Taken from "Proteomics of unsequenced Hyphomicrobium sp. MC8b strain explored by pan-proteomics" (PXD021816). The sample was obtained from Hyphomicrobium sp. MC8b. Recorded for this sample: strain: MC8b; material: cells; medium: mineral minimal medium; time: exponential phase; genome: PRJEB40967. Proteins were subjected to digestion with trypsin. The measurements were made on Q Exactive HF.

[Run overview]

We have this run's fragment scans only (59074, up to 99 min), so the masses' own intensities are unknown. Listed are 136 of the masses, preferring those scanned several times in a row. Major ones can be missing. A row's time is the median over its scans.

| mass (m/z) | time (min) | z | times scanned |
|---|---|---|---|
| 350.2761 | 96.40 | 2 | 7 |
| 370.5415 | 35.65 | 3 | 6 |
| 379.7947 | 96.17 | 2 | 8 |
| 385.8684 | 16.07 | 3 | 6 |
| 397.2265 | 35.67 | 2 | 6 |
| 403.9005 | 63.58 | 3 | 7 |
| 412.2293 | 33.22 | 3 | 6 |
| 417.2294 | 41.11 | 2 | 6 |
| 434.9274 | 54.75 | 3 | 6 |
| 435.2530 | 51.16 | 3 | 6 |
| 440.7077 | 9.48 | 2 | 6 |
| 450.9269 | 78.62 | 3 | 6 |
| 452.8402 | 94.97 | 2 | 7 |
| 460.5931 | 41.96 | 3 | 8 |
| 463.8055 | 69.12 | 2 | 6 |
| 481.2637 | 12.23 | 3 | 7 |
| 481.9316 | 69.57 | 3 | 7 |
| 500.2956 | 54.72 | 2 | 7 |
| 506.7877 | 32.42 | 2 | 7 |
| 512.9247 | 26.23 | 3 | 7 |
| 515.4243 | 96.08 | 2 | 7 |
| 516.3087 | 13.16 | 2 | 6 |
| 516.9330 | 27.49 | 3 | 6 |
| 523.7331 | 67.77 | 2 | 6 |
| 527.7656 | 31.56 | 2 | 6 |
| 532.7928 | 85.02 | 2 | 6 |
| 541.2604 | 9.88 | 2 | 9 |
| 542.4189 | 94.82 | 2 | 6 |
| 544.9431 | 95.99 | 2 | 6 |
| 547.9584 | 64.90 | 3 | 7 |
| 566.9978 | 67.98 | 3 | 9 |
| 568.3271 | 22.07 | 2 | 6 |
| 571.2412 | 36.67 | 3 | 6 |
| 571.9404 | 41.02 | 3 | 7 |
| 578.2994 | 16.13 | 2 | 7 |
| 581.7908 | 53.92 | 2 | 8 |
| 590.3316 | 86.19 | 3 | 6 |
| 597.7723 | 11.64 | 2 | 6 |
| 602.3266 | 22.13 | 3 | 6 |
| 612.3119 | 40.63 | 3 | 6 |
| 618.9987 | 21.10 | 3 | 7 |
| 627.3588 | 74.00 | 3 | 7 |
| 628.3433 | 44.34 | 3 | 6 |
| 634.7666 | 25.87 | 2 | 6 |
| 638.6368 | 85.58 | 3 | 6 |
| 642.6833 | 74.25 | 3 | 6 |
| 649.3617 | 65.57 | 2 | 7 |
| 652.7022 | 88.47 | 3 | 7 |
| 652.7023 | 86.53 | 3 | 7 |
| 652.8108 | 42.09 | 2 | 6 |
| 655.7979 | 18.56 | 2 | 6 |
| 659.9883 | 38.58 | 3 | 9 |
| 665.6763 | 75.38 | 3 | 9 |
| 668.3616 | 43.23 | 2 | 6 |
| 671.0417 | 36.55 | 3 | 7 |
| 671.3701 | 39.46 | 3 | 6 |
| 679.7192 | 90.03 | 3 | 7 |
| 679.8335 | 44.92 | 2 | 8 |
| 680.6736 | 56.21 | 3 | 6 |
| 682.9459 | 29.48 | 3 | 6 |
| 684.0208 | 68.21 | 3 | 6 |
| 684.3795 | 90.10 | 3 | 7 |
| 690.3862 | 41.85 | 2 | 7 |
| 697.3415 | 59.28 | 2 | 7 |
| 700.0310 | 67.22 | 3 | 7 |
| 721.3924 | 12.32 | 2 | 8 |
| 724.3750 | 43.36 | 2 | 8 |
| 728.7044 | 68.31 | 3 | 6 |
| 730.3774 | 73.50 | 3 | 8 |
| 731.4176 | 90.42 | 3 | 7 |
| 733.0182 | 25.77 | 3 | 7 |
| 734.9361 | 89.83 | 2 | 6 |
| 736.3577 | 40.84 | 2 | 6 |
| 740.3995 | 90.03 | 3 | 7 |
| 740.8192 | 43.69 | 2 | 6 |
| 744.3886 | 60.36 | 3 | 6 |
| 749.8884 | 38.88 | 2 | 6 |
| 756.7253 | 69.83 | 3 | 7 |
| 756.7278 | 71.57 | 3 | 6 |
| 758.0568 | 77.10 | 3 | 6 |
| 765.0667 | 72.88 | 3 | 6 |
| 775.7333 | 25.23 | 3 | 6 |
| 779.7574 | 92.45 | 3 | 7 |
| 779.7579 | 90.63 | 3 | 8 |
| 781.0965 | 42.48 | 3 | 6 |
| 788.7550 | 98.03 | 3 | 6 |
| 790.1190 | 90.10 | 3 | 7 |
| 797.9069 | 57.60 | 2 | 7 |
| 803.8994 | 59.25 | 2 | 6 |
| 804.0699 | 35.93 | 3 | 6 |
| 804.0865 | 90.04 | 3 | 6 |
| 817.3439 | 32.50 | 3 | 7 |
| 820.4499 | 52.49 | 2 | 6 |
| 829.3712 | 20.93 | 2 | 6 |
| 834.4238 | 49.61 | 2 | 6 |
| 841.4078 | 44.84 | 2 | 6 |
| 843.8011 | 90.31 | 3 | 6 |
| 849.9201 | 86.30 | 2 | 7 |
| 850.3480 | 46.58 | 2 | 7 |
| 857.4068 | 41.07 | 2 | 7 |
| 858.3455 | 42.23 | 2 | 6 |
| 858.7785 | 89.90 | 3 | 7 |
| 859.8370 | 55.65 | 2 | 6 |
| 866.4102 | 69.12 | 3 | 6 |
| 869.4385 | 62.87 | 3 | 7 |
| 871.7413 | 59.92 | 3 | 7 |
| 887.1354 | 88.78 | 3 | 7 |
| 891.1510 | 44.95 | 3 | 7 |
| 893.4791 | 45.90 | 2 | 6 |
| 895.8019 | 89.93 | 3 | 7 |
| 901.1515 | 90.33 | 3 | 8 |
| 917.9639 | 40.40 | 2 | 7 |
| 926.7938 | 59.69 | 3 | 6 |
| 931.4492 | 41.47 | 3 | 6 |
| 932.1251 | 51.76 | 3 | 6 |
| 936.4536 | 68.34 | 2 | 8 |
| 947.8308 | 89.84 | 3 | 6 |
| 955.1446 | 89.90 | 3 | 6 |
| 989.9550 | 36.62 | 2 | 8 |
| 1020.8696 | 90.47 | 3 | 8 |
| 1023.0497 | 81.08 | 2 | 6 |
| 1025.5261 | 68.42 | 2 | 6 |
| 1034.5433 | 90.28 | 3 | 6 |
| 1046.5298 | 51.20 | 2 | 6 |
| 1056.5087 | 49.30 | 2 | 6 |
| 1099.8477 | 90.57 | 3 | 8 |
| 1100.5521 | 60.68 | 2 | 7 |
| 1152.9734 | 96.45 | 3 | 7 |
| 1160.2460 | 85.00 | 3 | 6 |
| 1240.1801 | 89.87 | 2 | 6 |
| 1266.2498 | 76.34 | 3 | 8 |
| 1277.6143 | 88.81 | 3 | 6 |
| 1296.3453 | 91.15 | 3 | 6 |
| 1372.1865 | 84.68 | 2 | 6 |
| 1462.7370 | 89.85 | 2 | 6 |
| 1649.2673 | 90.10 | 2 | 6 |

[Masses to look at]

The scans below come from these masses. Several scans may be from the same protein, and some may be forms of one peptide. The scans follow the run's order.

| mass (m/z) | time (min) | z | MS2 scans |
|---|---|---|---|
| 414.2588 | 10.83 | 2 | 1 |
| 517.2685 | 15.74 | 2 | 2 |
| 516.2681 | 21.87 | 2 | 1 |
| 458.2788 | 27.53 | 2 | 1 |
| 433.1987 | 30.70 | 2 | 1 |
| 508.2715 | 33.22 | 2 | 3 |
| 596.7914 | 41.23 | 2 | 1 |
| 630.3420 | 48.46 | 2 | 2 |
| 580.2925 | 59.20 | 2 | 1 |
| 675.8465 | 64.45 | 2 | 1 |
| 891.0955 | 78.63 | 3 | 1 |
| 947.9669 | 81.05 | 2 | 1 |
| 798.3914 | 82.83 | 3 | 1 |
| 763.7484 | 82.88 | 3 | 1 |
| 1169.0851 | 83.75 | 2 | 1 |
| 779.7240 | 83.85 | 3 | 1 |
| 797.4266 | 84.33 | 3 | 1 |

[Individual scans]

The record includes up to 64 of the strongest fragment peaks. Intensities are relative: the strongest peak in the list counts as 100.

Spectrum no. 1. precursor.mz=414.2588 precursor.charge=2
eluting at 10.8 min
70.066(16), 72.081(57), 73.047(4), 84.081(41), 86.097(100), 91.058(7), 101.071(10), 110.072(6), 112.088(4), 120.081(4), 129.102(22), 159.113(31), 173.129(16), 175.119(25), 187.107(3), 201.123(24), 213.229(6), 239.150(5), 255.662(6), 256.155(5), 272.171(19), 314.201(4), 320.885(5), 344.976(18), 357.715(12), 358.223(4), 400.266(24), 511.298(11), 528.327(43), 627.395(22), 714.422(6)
Peptide matches: {"LSVQKPR": "99%"}
Peak annotations: {"immonium L/I": 86.10, "immonium V": 72.08, "y4": 528.33, "immonium K-NH3": 84.08, "internal SV-CO": 159.11, "y1": 175.12, "y3": 400.27, "b2": 201.12, "y5": 627.40, "y2": 272.17, "immonium P": 70.07, "a2": 173.13, "y6++": 357.72, "y4-NH3": 511.30, "immonium Q": 101.07, "y6": 714.42, "y4-NH3++": 256.16, "immonium R-NH3": 112.09, "y5++": 314.20, "internal SV": 187.11}

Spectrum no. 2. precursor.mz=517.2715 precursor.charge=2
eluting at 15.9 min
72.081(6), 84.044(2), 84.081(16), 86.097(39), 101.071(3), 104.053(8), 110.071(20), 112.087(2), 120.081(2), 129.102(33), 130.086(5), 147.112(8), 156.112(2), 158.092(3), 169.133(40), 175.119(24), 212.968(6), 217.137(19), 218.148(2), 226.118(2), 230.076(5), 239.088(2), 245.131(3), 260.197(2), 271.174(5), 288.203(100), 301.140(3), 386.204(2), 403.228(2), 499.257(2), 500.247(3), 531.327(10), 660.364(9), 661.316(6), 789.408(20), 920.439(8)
Peptide matches: {"LMEEVREK": "90%"}
Peak annotations: {"immonium L/I": 86.10, "y1-H2O": 129.10, "y6": 789.41, "a2": 217.14, "immonium K-NH3": 84.08, "y4": 531.33, "y5": 660.36, "immonium M": 104.05, "y7": 920.44, "y1": 147.11, "immonium V": 72.08, "y1-NH3": 130.09, "b2": 245.13, "immonium R-NH3": 112.09, "y6-H2O++": 386.20, "immonium E-H2O": 84.04}

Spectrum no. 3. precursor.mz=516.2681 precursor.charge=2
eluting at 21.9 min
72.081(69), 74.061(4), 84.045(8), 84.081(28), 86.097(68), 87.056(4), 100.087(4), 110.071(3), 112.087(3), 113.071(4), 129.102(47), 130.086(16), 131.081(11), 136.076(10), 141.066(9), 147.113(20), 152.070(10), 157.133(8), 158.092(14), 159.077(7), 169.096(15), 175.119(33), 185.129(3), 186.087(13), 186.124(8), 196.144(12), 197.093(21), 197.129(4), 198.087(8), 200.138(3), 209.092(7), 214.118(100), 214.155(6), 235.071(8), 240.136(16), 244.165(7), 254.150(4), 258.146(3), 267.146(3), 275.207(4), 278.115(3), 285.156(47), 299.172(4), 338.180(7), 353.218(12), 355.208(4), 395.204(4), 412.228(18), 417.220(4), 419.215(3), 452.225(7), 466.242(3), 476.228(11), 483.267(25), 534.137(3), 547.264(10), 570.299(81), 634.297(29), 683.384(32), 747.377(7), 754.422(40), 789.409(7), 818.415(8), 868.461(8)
Peptide matches: {"VNALSAGPM[Oxidation]R": "99%"}
Peak annotations: {"b2": 214.12, "y6-CH4SO": 570.30, "immonium V": 72.08, "immonium L/I": 86.10, "b3": 285.16, "y8-CH4SO": 754.42, "y1": 175.12, "y7-CH4SO": 683.38, "y6": 634.30, "y5-CH4SO": 483.27, "b2-NH3": 197.09, "y4-CH4SO": 412.23, "y1-NH3": 158.09, "internal NA": 186.09, "y4": 476.23, "internal SA-CO": 131.08, "y5": 547.26, "internal SA-H2O": 141.07, "y8": 818.42, "a2": 186.12, "internal AL-CO": 157.13, "y9-CH4SO": 868.46, "internal SA": 159.08, "y7": 747.38, "y3-CH4SO": 355.21, "immonium N": 87.06, "internal NAL": 299.17, "immonium R-NH3": 112.09, "b3-H2O": 267.15, "internal AL": 185.13}

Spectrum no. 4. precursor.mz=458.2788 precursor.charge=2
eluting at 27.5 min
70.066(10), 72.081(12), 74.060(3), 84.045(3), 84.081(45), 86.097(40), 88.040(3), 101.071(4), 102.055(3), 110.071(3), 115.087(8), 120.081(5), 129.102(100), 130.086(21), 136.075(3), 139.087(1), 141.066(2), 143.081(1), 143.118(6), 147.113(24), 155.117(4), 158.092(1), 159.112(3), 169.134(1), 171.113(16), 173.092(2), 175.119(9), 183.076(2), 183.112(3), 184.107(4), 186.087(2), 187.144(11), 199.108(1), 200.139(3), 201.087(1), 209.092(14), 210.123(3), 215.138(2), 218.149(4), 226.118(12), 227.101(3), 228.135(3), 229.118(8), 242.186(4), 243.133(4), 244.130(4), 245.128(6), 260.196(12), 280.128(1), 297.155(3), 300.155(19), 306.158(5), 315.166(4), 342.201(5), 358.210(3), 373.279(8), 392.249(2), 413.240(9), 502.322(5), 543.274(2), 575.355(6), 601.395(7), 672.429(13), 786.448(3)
Peptide matches: {"DKAVELLK": "99%"}
Peak annotations: {"y1-H2O": 129.10, "immonium K-NH3": 84.08, "immonium L/I": 86.10, "y1": 147.11, "y1-NH3": 130.09, "internal AVE": 300.16, "y6": 672.43, "immonium V": 72.08, "b2-H2O": 226.12, "y2": 260.20, "internal AVEL": 413.24, "y3": 373.28, "y5": 601.40, "internal VEL": 342.20, "y4": 502.32, "b3": 315.17, "y2-H2O": 242.19, "b2": 244.13, "b3-H2O": 297.16, "a1": 88.04, "immonium E-H2O": 84.05, "immonium E": 102.06, "b2-NH3": 227.10, "y7-NH3++": 392.25, "b5": 543.27, "b4-NH3++": 199.11}

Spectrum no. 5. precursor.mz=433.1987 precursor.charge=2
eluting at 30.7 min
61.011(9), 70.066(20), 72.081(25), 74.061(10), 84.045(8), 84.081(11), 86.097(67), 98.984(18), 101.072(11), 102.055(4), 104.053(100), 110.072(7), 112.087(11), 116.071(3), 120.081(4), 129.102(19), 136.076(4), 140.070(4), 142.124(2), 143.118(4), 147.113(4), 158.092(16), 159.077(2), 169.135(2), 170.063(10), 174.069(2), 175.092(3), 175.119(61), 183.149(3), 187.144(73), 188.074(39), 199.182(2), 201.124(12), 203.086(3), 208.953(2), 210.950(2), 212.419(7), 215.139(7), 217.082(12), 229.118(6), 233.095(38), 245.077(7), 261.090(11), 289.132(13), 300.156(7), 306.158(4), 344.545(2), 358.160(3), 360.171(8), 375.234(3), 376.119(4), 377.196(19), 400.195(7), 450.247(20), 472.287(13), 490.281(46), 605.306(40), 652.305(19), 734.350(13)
Peptide matches: {"MEDIAMR": "99%"}
Peak annotations: {"immonium M": 104.05, "immonium L/I": 86.10, "y1": 175.12, "y4": 490.28, "y5": 605.31, "a2": 233.10, "y3": 377.20, "y1-NH3": 158.09, "y2-NH3": 289.13, "y6": 734.35, "internal DI-CO": 201.12, "internal ED-CO": 217.08, "immonium R-NH3": 112.09, "b2": 261.09, "immonium E-H2O": 84.05, "y3-NH3": 360.17, "internal DIA": 300.16, "internal ED": 245.08, "internal DI": 229.12, "b3": 376.12, "y2": 306.16, "immonium E": 102.06, "internal AM-CO": 175.09, "internal AM": 203.09, "internal EDI": 358.16}

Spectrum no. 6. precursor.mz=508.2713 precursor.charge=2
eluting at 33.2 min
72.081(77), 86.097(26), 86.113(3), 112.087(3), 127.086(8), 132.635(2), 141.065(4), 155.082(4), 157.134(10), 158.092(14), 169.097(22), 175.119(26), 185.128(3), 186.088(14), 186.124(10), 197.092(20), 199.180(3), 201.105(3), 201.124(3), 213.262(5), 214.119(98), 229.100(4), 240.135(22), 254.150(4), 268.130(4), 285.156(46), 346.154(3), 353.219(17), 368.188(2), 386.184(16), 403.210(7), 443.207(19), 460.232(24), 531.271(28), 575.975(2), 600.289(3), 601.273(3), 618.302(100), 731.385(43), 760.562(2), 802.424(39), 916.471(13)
Relative to scan 3, this peptide measures about 15.99 Da lighter. The peaks in common include that scan's b2, b3 and y1. Shifted by that mass: that scan's y4 to 460.23, y5 to 531.27, y6 to 618.30, y7 to 731.39, y8 to 802.42.
Peptide matches: {"VNALSAGPMR": "99%"}
Peak annotations: {"y6": 618.30, "b2": 214.12, "immonium V": 72.08, "b3": 285.16, "y7": 731.39, "y8": 802.42, "y5": 531.27, "immonium L/I": 86.10, "y1": 175.12, "y4": 460.23, "b2-NH3": 197.09, "y4-NH3": 443.21, "y3-NH3": 386.18, "internal NA": 186.09, "y1-NH3": 158.09, "y9": 916.47, "a2": 186.12, "internal AL-CO": 157.13, "internal GP-CO": 127.09, "y3": 403.21, "internal GP": 155.08, "internal PM": 229.10, "b3-NH3": 268.13, "y6-NH3": 601.27, "immonium R-NH3": 112.09, "internal PM-CO": 201.11, "internal AL": 185.13, "y6-H2O": 600.29, "internal LS": 201.12}

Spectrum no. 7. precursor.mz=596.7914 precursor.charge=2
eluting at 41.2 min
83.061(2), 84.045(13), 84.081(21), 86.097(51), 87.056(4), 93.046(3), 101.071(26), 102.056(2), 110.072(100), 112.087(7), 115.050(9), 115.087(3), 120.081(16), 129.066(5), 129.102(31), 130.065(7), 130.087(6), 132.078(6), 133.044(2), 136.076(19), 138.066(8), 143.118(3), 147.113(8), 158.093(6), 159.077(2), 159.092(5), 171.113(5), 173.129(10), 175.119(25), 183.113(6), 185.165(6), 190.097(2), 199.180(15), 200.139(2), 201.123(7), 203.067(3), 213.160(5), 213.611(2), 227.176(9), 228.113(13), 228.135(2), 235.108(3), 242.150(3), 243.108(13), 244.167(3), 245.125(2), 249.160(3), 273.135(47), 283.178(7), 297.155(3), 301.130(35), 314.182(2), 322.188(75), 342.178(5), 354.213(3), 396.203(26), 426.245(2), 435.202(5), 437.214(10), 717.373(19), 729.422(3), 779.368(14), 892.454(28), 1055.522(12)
Peptide matches: {"HYLGAVDDFR": "99%"}
Peak annotations: {"immonium H": 110.07, "y2": 322.19, "immonium L/I": 86.10, "a2": 273.14, "b2": 301.13, "y8": 892.45, "internal GA-CO": 101.07, "b3-H2O": 396.20, "y1": 175.12, "immonium Y": 136.08, "immonium F": 120.08, "y7": 779.37, "y9": 1055.52, "y3": 437.21, "immonium R-NH3": 112.09, "y1-NH3": 158.09, "internal GA": 129.07, "internal LG": 171.11, "internal LG-CO": 143.12, "internal LGA": 242.15, "internal GAV": 228.14}

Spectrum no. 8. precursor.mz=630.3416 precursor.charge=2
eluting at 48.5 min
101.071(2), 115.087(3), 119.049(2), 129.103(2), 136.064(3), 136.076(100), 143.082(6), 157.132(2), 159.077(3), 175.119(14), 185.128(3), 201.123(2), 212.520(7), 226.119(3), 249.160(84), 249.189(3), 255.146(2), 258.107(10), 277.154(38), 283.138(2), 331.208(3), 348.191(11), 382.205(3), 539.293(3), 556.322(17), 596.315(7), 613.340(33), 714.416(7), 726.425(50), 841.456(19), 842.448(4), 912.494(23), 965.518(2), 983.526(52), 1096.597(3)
Peptide matches: {"YLAADLGPQGVR": "99%"}
Peak annotations: {"immonium Y": 136.08, "a2": 249.16, "y10": 983.53, "y7": 726.43, "b2": 277.15, "y6": 613.34, "y9": 912.49, "y8": 841.46, "y5": 556.32, "y1": 175.12, "b3": 348.19, "internal AAD": 258.11, "y6-NH3": 596.32, "internal AA": 143.08, "internal AA-CO": 115.09, "y3": 331.21, "y5-NH3": 539.29, "internal LA": 185.13, "internal PQGV": 382.21, "internal PQ": 226.12, "internal LA-CO": 157.13, "y10-H2O": 965.52, "internal GPQ": 283.14, "immonium Q": 101.07}

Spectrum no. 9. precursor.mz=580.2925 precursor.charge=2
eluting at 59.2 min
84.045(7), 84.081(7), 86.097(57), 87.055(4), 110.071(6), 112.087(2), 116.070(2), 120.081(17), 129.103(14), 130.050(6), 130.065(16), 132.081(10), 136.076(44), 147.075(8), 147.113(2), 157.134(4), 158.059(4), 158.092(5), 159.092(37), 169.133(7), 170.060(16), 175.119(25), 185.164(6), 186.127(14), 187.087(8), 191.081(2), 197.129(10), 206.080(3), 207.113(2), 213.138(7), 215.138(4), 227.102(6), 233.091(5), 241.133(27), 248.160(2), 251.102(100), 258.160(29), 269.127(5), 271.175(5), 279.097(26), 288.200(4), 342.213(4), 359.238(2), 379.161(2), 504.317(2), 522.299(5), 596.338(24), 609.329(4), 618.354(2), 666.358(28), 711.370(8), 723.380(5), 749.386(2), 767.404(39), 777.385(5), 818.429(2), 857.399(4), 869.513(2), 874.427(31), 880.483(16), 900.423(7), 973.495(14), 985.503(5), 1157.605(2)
Peptide matches: {"DYLTGSYALR selected as M+1": "99%"}
Peak annotations: {"a2": 251.10, "immonium L/I": 86.10, "immonium Y": 136.08, "y7": 767.40, "y6": 666.36, "b2": 279.10, "y1": 175.12, "y8": 880.48, "internal LT-H2O": 197.13, "y4": 522.30, "y2-NH3": 271.18, "y1-NH3": 158.09, "internal LT": 215.14, "y3-NH3": 342.21, "y5": 609.33, "y2": 288.20, "y3": 359.24, "internal GSYA": 379.16, "immonium R-NH3": 112.09, "y7-H2O": 749.39}

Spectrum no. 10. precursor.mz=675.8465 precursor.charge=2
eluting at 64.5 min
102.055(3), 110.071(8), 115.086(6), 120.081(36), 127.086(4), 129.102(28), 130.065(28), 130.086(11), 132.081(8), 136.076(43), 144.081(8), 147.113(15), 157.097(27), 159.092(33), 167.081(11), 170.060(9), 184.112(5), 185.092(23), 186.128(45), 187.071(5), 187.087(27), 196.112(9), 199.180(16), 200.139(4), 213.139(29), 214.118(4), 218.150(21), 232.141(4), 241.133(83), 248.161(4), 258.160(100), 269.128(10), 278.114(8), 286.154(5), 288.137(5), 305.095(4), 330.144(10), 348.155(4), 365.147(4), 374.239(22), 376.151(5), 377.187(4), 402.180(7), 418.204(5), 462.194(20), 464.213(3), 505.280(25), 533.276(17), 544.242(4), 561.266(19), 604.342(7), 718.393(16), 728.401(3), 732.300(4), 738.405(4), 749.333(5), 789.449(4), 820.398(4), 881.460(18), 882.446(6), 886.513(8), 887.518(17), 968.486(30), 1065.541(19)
Peptide matches: {"WVPSYNVMGVAK": "99%"}
Peak annotations: {"a2": 258.16, "immonium Y": 136.08, "immonium W": 159.09, "y9": 968.49, "y1-H2O": 129.10, "y5": 505.28, "y4": 374.24, "y2": 218.15, "internal PSYNV": 561.27, "y10": 1065.54, "y8": 881.46, "y10++": 533.28, "y7": 718.39, "y1": 147.11, "y1-NH3": 130.09, "internal PSY-H2O": 330.14, "internal NVMG": 402.18, "y6": 604.34, "internal VMG": 288.14, "b2": 286.15, "internal PSY": 348.16, "y2-H2O": 200.14, "internal SYN": 365.15, "internal SYNV": 464.21}

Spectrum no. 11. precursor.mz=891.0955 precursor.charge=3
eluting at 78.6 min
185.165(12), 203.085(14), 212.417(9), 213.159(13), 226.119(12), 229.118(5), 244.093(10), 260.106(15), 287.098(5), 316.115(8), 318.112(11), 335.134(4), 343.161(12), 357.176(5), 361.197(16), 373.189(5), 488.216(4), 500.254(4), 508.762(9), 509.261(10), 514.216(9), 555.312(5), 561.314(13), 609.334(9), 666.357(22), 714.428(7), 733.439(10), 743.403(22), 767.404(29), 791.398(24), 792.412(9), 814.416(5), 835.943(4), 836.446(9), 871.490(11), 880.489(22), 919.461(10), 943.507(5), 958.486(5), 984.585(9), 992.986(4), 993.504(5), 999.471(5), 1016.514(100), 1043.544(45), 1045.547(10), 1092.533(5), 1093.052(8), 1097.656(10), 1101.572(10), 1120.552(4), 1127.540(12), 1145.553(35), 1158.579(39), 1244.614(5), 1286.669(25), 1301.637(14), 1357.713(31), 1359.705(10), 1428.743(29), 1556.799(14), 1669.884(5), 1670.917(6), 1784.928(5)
Peptide matches: {"MAENGPTEADLNAAKS[Formyl]YLTGSYALR": "40%", "another sequence or form": "60%"}
Peak annotations: {"y9": 1043.54, "y10": 1158.58, "y12": 1357.71, "y7": 767.40, "y13": 1428.74, "y11": 1286.67, "y6": 666.36, "y8": 880.49, "b2": 203.09, "internal DLN": 343.16, "internal PTEAD": 514.22, "y5": 609.33, "internal EAD": 316.12}

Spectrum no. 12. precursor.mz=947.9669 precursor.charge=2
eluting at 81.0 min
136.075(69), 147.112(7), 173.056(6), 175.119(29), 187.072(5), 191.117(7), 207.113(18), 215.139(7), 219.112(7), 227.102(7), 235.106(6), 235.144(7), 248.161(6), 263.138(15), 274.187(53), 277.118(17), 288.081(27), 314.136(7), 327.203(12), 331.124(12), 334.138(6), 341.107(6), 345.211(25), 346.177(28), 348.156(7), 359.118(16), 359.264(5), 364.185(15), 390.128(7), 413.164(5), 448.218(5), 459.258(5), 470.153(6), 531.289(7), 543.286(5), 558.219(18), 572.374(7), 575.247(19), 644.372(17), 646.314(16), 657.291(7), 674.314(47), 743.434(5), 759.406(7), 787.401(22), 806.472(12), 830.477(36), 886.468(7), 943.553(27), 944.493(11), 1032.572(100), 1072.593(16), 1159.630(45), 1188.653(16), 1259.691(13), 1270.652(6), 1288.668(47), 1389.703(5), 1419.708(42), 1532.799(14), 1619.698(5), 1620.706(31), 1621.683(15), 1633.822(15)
Peptide matches: unidentified
Part of the spectrum fits: VYTLMESEISVLQVER (2+), giving y1 175.12, b2 263.14, b3 364.19, y4 531.29, y5 644.37, y7 830.48, y8 943.55, y9 1072.59, y10 1159.63, y11 1288.67, y12 1419.71, y13 1532.80

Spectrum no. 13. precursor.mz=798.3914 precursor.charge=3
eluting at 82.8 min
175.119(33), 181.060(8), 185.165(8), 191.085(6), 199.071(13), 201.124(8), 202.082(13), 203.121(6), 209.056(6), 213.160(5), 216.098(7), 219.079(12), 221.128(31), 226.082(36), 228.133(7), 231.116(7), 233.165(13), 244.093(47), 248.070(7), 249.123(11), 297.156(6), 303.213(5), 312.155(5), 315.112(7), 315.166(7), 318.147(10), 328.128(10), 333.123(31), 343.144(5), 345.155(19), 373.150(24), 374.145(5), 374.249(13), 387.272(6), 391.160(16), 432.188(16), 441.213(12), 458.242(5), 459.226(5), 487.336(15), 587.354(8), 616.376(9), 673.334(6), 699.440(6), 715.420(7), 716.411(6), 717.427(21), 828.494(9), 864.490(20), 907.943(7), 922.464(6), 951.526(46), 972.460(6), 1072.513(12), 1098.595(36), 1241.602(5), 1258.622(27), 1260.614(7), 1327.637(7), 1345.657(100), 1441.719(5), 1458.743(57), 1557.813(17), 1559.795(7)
Peptide matches: {"ENFINSMVISC[Carbamidomethyl]FSFTEIAKR": "99%"}
Peak annotations: {"y11": 1345.66, "y12": 1458.74, "b2": 244.09, "y8": 951.53, "y9": 1098.60, "b2-H2O": 226.08, "y1": 175.12, "internal NSM": 333.12, "internal FT-CO": 221.13, "y10": 1258.62, "b3-H2O": 373.15, "y6": 717.43, "y7": 864.49, "y13": 1557.81, "b3": 391.16, "internal NSMV": 432.19, "y4": 487.34, "y3": 374.25, "internal NS": 202.08, "internal SM": 219.08, "internal FT": 249.12, "internal SMV": 318.15, "y5": 616.38, "internal IS": 201.12, "internal VI-CO": 185.17, "internal IN": 228.13, "internal SC[Carbamidomethyl]": 248.07, "y11-H2O": 1327.64, "internal MV": 231.12, "internal INS": 315.17, "a2": 216.10, "internal NSM-H2O": 315.11, "internal INS-H2O": 297.16, "internal SM-CO": 191.09, "y11++": 673.33, "internal MV-CO": 203.12, "y12-NH3": 1441.72, "y10-NH3": 1241.60, "y2": 303.21, "internal VI": 213.16}

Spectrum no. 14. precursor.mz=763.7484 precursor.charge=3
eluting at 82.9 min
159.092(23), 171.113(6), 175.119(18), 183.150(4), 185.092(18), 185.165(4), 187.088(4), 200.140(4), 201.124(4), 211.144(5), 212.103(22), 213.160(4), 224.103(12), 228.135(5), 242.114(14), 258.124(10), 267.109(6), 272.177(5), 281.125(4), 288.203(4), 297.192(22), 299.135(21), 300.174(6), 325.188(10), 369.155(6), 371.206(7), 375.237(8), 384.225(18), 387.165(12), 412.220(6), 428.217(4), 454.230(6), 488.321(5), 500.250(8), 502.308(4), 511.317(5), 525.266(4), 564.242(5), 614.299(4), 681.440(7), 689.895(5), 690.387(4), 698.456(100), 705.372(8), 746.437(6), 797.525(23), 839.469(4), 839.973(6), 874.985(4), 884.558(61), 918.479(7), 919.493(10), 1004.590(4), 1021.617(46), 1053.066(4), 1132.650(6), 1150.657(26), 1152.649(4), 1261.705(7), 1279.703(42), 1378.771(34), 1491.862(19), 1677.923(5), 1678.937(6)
Peptide matches: {"SPGGIEAWLVEEHSVPLISLR": "99%"}
Peak annotations: {"y6": 698.46, "y8": 884.56, "y9": 1021.62, "y11": 1279.70, "y12": 1378.77, "y10": 1150.66, "immonium W": 159.09, "y7": 797.53, "internal PGG": 212.10, "b4": 299.14, "y13": 1491.86, "a5": 384.23, "y1": 175.12, "b2": 185.09, "b3": 242.11, "b3-H2O": 224.10, "internal EAW": 387.17, "internal AW": 258.12, "internal PGGI": 325.19, "y3": 375.24, "internal IEAW": 500.25, "internal AWL": 371.21, "internal EAW-H2O": 369.16, "y13++": 746.44, "internal PGGIE": 454.23, "y10-H2O": 1132.65, "internal EH": 267.11, "y14 isotope": 1678.94, "b5": 412.22, "internal GI": 171.11, "y14++ isotope": 839.97, "y12++": 689.90, "internal GGI": 228.14, "y9++": 511.32, "y4": 488.32, "y14": 1677.92, "internal PL": 211.14, "internal IS": 201.12, "y15++": 874.99, "internal LV": 213.16, "y14++": 839.47, "internal PGGIEA": 525.27, "internal PL-CO": 183.15, "y19++": 1053.07, "b4-H2O": 281.13, "internal LV-CO": 185.17, "y2": 288.20, "y9-H2O++": 502.31, "y9-NH3": 1004.59}

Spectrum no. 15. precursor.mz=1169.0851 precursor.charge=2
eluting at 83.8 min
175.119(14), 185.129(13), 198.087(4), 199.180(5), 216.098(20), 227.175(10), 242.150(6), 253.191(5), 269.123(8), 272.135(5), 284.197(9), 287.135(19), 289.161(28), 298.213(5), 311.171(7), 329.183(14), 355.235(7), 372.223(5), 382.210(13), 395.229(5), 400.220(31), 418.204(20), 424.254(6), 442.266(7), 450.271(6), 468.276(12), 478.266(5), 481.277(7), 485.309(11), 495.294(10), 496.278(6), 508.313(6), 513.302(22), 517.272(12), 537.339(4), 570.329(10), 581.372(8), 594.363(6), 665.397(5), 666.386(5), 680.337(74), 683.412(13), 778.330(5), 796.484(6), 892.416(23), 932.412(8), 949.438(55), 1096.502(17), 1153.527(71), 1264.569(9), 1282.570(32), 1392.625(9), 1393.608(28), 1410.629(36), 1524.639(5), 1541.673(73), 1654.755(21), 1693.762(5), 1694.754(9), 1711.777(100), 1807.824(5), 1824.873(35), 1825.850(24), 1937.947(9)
Peptide matches: {"IASQLLGLMQEGFGPDYVENR": "99%"}
Peak annotations: {"y15": 1711.78, "y5": 680.34, "y13": 1541.67, "y10": 1153.53, "y8": 949.44, "y12": 1410.63, "y16": 1824.87, "y11": 1282.57, "b4": 400.22, "y2": 289.16, "y12-NH3": 1393.61, "y7": 892.42, "b5": 513.30, "y14": 1654.76, "internal SQ": 216.10, "y3": 418.20, "internal ASQ": 287.14, "y9": 1096.50, "internal SQL": 329.18, "y1": 175.12, "b4-H2O": 382.21, "b7": 683.41, "b2": 185.13, "y4": 517.27, "a5": 485.31, "b5-H2O": 495.29, "internal LL": 227.18, "y15-NH3": 1694.75, "y12-H2O": 1392.63, "y17": 1937.95, "internal LLG": 284.20, "y11-H2O": 1264.57, "y8-NH3": 932.41, "internal ASQ-H2O": 269.12, "internal SQL-H2O": 311.17, "internal SQLL": 442.27, "internal QLL": 355.24, "b5-NH3": 496.28, "b8": 796.48, "internal QL": 242.15, "a4": 372.22, "y15-H2O": 1693.76, "b7-H2O": 665.40, "b7-NH3": 666.39, "y13-NH3": 1524.64, "y16-NH3": 1807.82, "internal LL-CO": 199.18, "y6-NH3": 778.33, "y2-NH3": 272.14, "internal SQ-H2O": 198.09}

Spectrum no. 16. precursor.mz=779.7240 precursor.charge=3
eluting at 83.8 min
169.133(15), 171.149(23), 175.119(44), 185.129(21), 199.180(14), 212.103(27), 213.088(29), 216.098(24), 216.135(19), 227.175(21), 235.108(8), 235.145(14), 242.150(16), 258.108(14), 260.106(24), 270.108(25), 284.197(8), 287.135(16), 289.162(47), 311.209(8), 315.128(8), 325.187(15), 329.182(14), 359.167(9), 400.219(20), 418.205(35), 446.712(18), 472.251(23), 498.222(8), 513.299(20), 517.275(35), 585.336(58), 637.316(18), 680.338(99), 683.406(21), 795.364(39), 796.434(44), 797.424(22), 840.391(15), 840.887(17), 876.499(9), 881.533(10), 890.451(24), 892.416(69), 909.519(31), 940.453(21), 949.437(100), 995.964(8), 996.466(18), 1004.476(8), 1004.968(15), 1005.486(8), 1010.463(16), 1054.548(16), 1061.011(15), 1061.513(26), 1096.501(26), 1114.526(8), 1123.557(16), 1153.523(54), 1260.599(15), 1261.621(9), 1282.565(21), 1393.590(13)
Same neutral mass as scan 15, at another charge and at about the same time. Shared peaks include that scan's y3, y4, y5, y7, y8, y9, y10 and y11.
Peptide matches: {"IASQLLGLMQEGFGPDYVENR": "99%"}
Peak annotations: {"y8": 949.44, "y5": 680.34, "y7": 892.42, "y10": 1153.52, "y2": 289.16, "y1": 175.12, "y6": 795.36, "y4": 517.28, "y3": 418.21, "b9-H2O": 909.52, "internal PD": 213.09, "y9": 1096.50, "internal GPD": 270.11, "internal SQ": 216.10, "internal MQ": 260.11, "b2": 185.13, "y11": 1282.57, "b7": 683.41, "internal LL": 227.18, "b4": 400.22, "b5": 513.30, "y7++": 446.71, "internal ASQ": 287.14, "internal QL": 242.15, "internal SQL": 329.18, "internal QE": 258.11, "internal LL-CO": 199.18, "y12-NH3": 1393.59, "internal LLG": 284.20, "internal QEG": 315.13}

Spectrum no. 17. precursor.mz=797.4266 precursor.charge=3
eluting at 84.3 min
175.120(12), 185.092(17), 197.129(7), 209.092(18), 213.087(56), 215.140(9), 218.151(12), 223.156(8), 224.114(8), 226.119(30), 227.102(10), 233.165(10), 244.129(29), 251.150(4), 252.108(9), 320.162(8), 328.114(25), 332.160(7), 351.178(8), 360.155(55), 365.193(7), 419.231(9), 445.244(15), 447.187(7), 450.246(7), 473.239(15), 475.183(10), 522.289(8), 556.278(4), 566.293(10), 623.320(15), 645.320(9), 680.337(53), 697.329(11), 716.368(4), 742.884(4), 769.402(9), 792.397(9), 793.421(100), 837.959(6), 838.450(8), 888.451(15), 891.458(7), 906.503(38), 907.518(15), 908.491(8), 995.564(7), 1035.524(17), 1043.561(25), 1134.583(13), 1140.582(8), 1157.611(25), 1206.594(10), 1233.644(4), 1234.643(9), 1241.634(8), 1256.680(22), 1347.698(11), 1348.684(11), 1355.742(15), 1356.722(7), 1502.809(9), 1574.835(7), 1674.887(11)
Peptide matches: {"KDPDFITAFVVNHILGGGGFSAK": "90%"}
Peak annotations: {"y9": 793.42, "internal DP": 213.09, "internal PDF": 360.16, "y8": 680.34, "y10": 906.50, "b2-H2O": 226.12, "b2": 244.13, "y12": 1157.61, "internal DPD": 328.11, "y11": 1043.56, "y13": 1256.68, "internal DP-CO": 185.09, "b9": 1035.52, "y7": 623.32, "y14": 1355.74, "y10-NH3++": 445.24, "b8": 888.45, "internal PDFI": 473.24, "b10": 1134.58, "y2": 218.15, "y17": 1674.89, "b12": 1347.70, "b2-NH3": 227.10, "internal DPDF": 475.18, "y6": 566.29, "internal IT": 215.14, "internal TAFV": 419.23, "internal NH": 252.11, "y15": 1502.81, "internal HI-CO": 223.16, "internal TAF": 320.16, "y11++": 522.29, "internal NH-CO": 224.11, "y12-NH3": 1140.58, "internal VNH": 351.18, "y8-NH3++": 332.16, "internal NHI": 365.19, "internal VVNH": 450.25, "internal IT-H2O": 197.13, "y17++": 837.96, "b6": 716.37, "internal HI": 251.15, "b13++": 742.88, "b11": 1233.64}

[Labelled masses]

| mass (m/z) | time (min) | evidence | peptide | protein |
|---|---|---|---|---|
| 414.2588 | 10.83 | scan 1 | LSVQKPR | Zinc protease (A0A1I7NLR7) |
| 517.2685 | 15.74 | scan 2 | LMEEVREK | Zinc protease (A0A1I7NLR7) |
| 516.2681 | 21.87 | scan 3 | VNALSAGPM[Oxidation]R | Enoyl-[acyl-carrier-protein] reductase [NADH] (A0A1I7NTP9) |
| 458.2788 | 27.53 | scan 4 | DKAVELLK | Zinc protease (A0A1I7NLR7) |
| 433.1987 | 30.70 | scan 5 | MEDIAMR | Zinc protease (A0A1I7NLR7) |
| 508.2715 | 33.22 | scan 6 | VNALSAGPMR | Enoyl-[acyl-carrier-protein] reductase [NADH] (A0A1I7NTP9) |
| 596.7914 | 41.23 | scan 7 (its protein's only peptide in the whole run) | HYLGAVDDFR | AhpC/TSA family protein (A0A1I7MV62) (rests on one peptide) |
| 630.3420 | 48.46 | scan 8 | YLAADLGPQGVR | Enoyl-[acyl-carrier-protein] reductase [NADH] (A0A1I7NTP9) |
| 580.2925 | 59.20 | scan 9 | DYLTGSYALR selected as M+1 | Zinc protease (A0A1I7NLR7) |
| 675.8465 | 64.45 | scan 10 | WVPSYNVMGVAK | Enoyl-[acyl-carrier-protein] reductase [NADH] (A0A1I7NTP9) |
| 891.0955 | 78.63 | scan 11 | MAENGPTEADLNAAKS[Formyl]YLTGSYALR (only a guess) | a variant or close relative of Zinc protease (A0A1I7NLR7), if the peptide is right |
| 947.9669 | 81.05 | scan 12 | unlabelled | - |
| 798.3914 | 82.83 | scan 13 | ENFINSMVISC[Carbamidomethyl]FSFTEIAKR | a variant or close relative of Enoyl-[acyl-carrier-protein] reductase [NADH] (A0A1I7NTP9) |
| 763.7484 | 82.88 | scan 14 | SPGGIEAWLVEEHSVPLISLR | Zinc protease (A0A1I7NLR7) |
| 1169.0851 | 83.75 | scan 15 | IASQLLGLMQEGFGPDYVENR | Zinc protease (A0A1I7NLR7) |
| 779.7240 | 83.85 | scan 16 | IASQLLGLMQEGFGPDYVENR | Zinc protease (A0A1I7NLR7) |
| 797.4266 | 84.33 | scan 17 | KDPDFITAFVVNHILGGGGFSAK | Zinc protease (A0A1I7NLR7) |

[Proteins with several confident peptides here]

- Scans 1, 2, 4, 5, 9, 14, 15, 16 and 17: 8 peptides of Zinc protease (SAMN04488557_2612, A0A1I7NLR7, Hyphomicrobium facile). These scans cover residues 49-69, 110-116, 138-152, 292-322, 382-391 and 398-418 of its 472 residues. Scan 11 may belong here too.
- Scans 3, 6, 8, 10 and 13: 4 peptides of Enoyl-[acyl-carrier-protein] reductase [NADH] (SAMN04488557_3440, A0A1I7NTP9, Hyphomicrobium facile) or of its close relatives.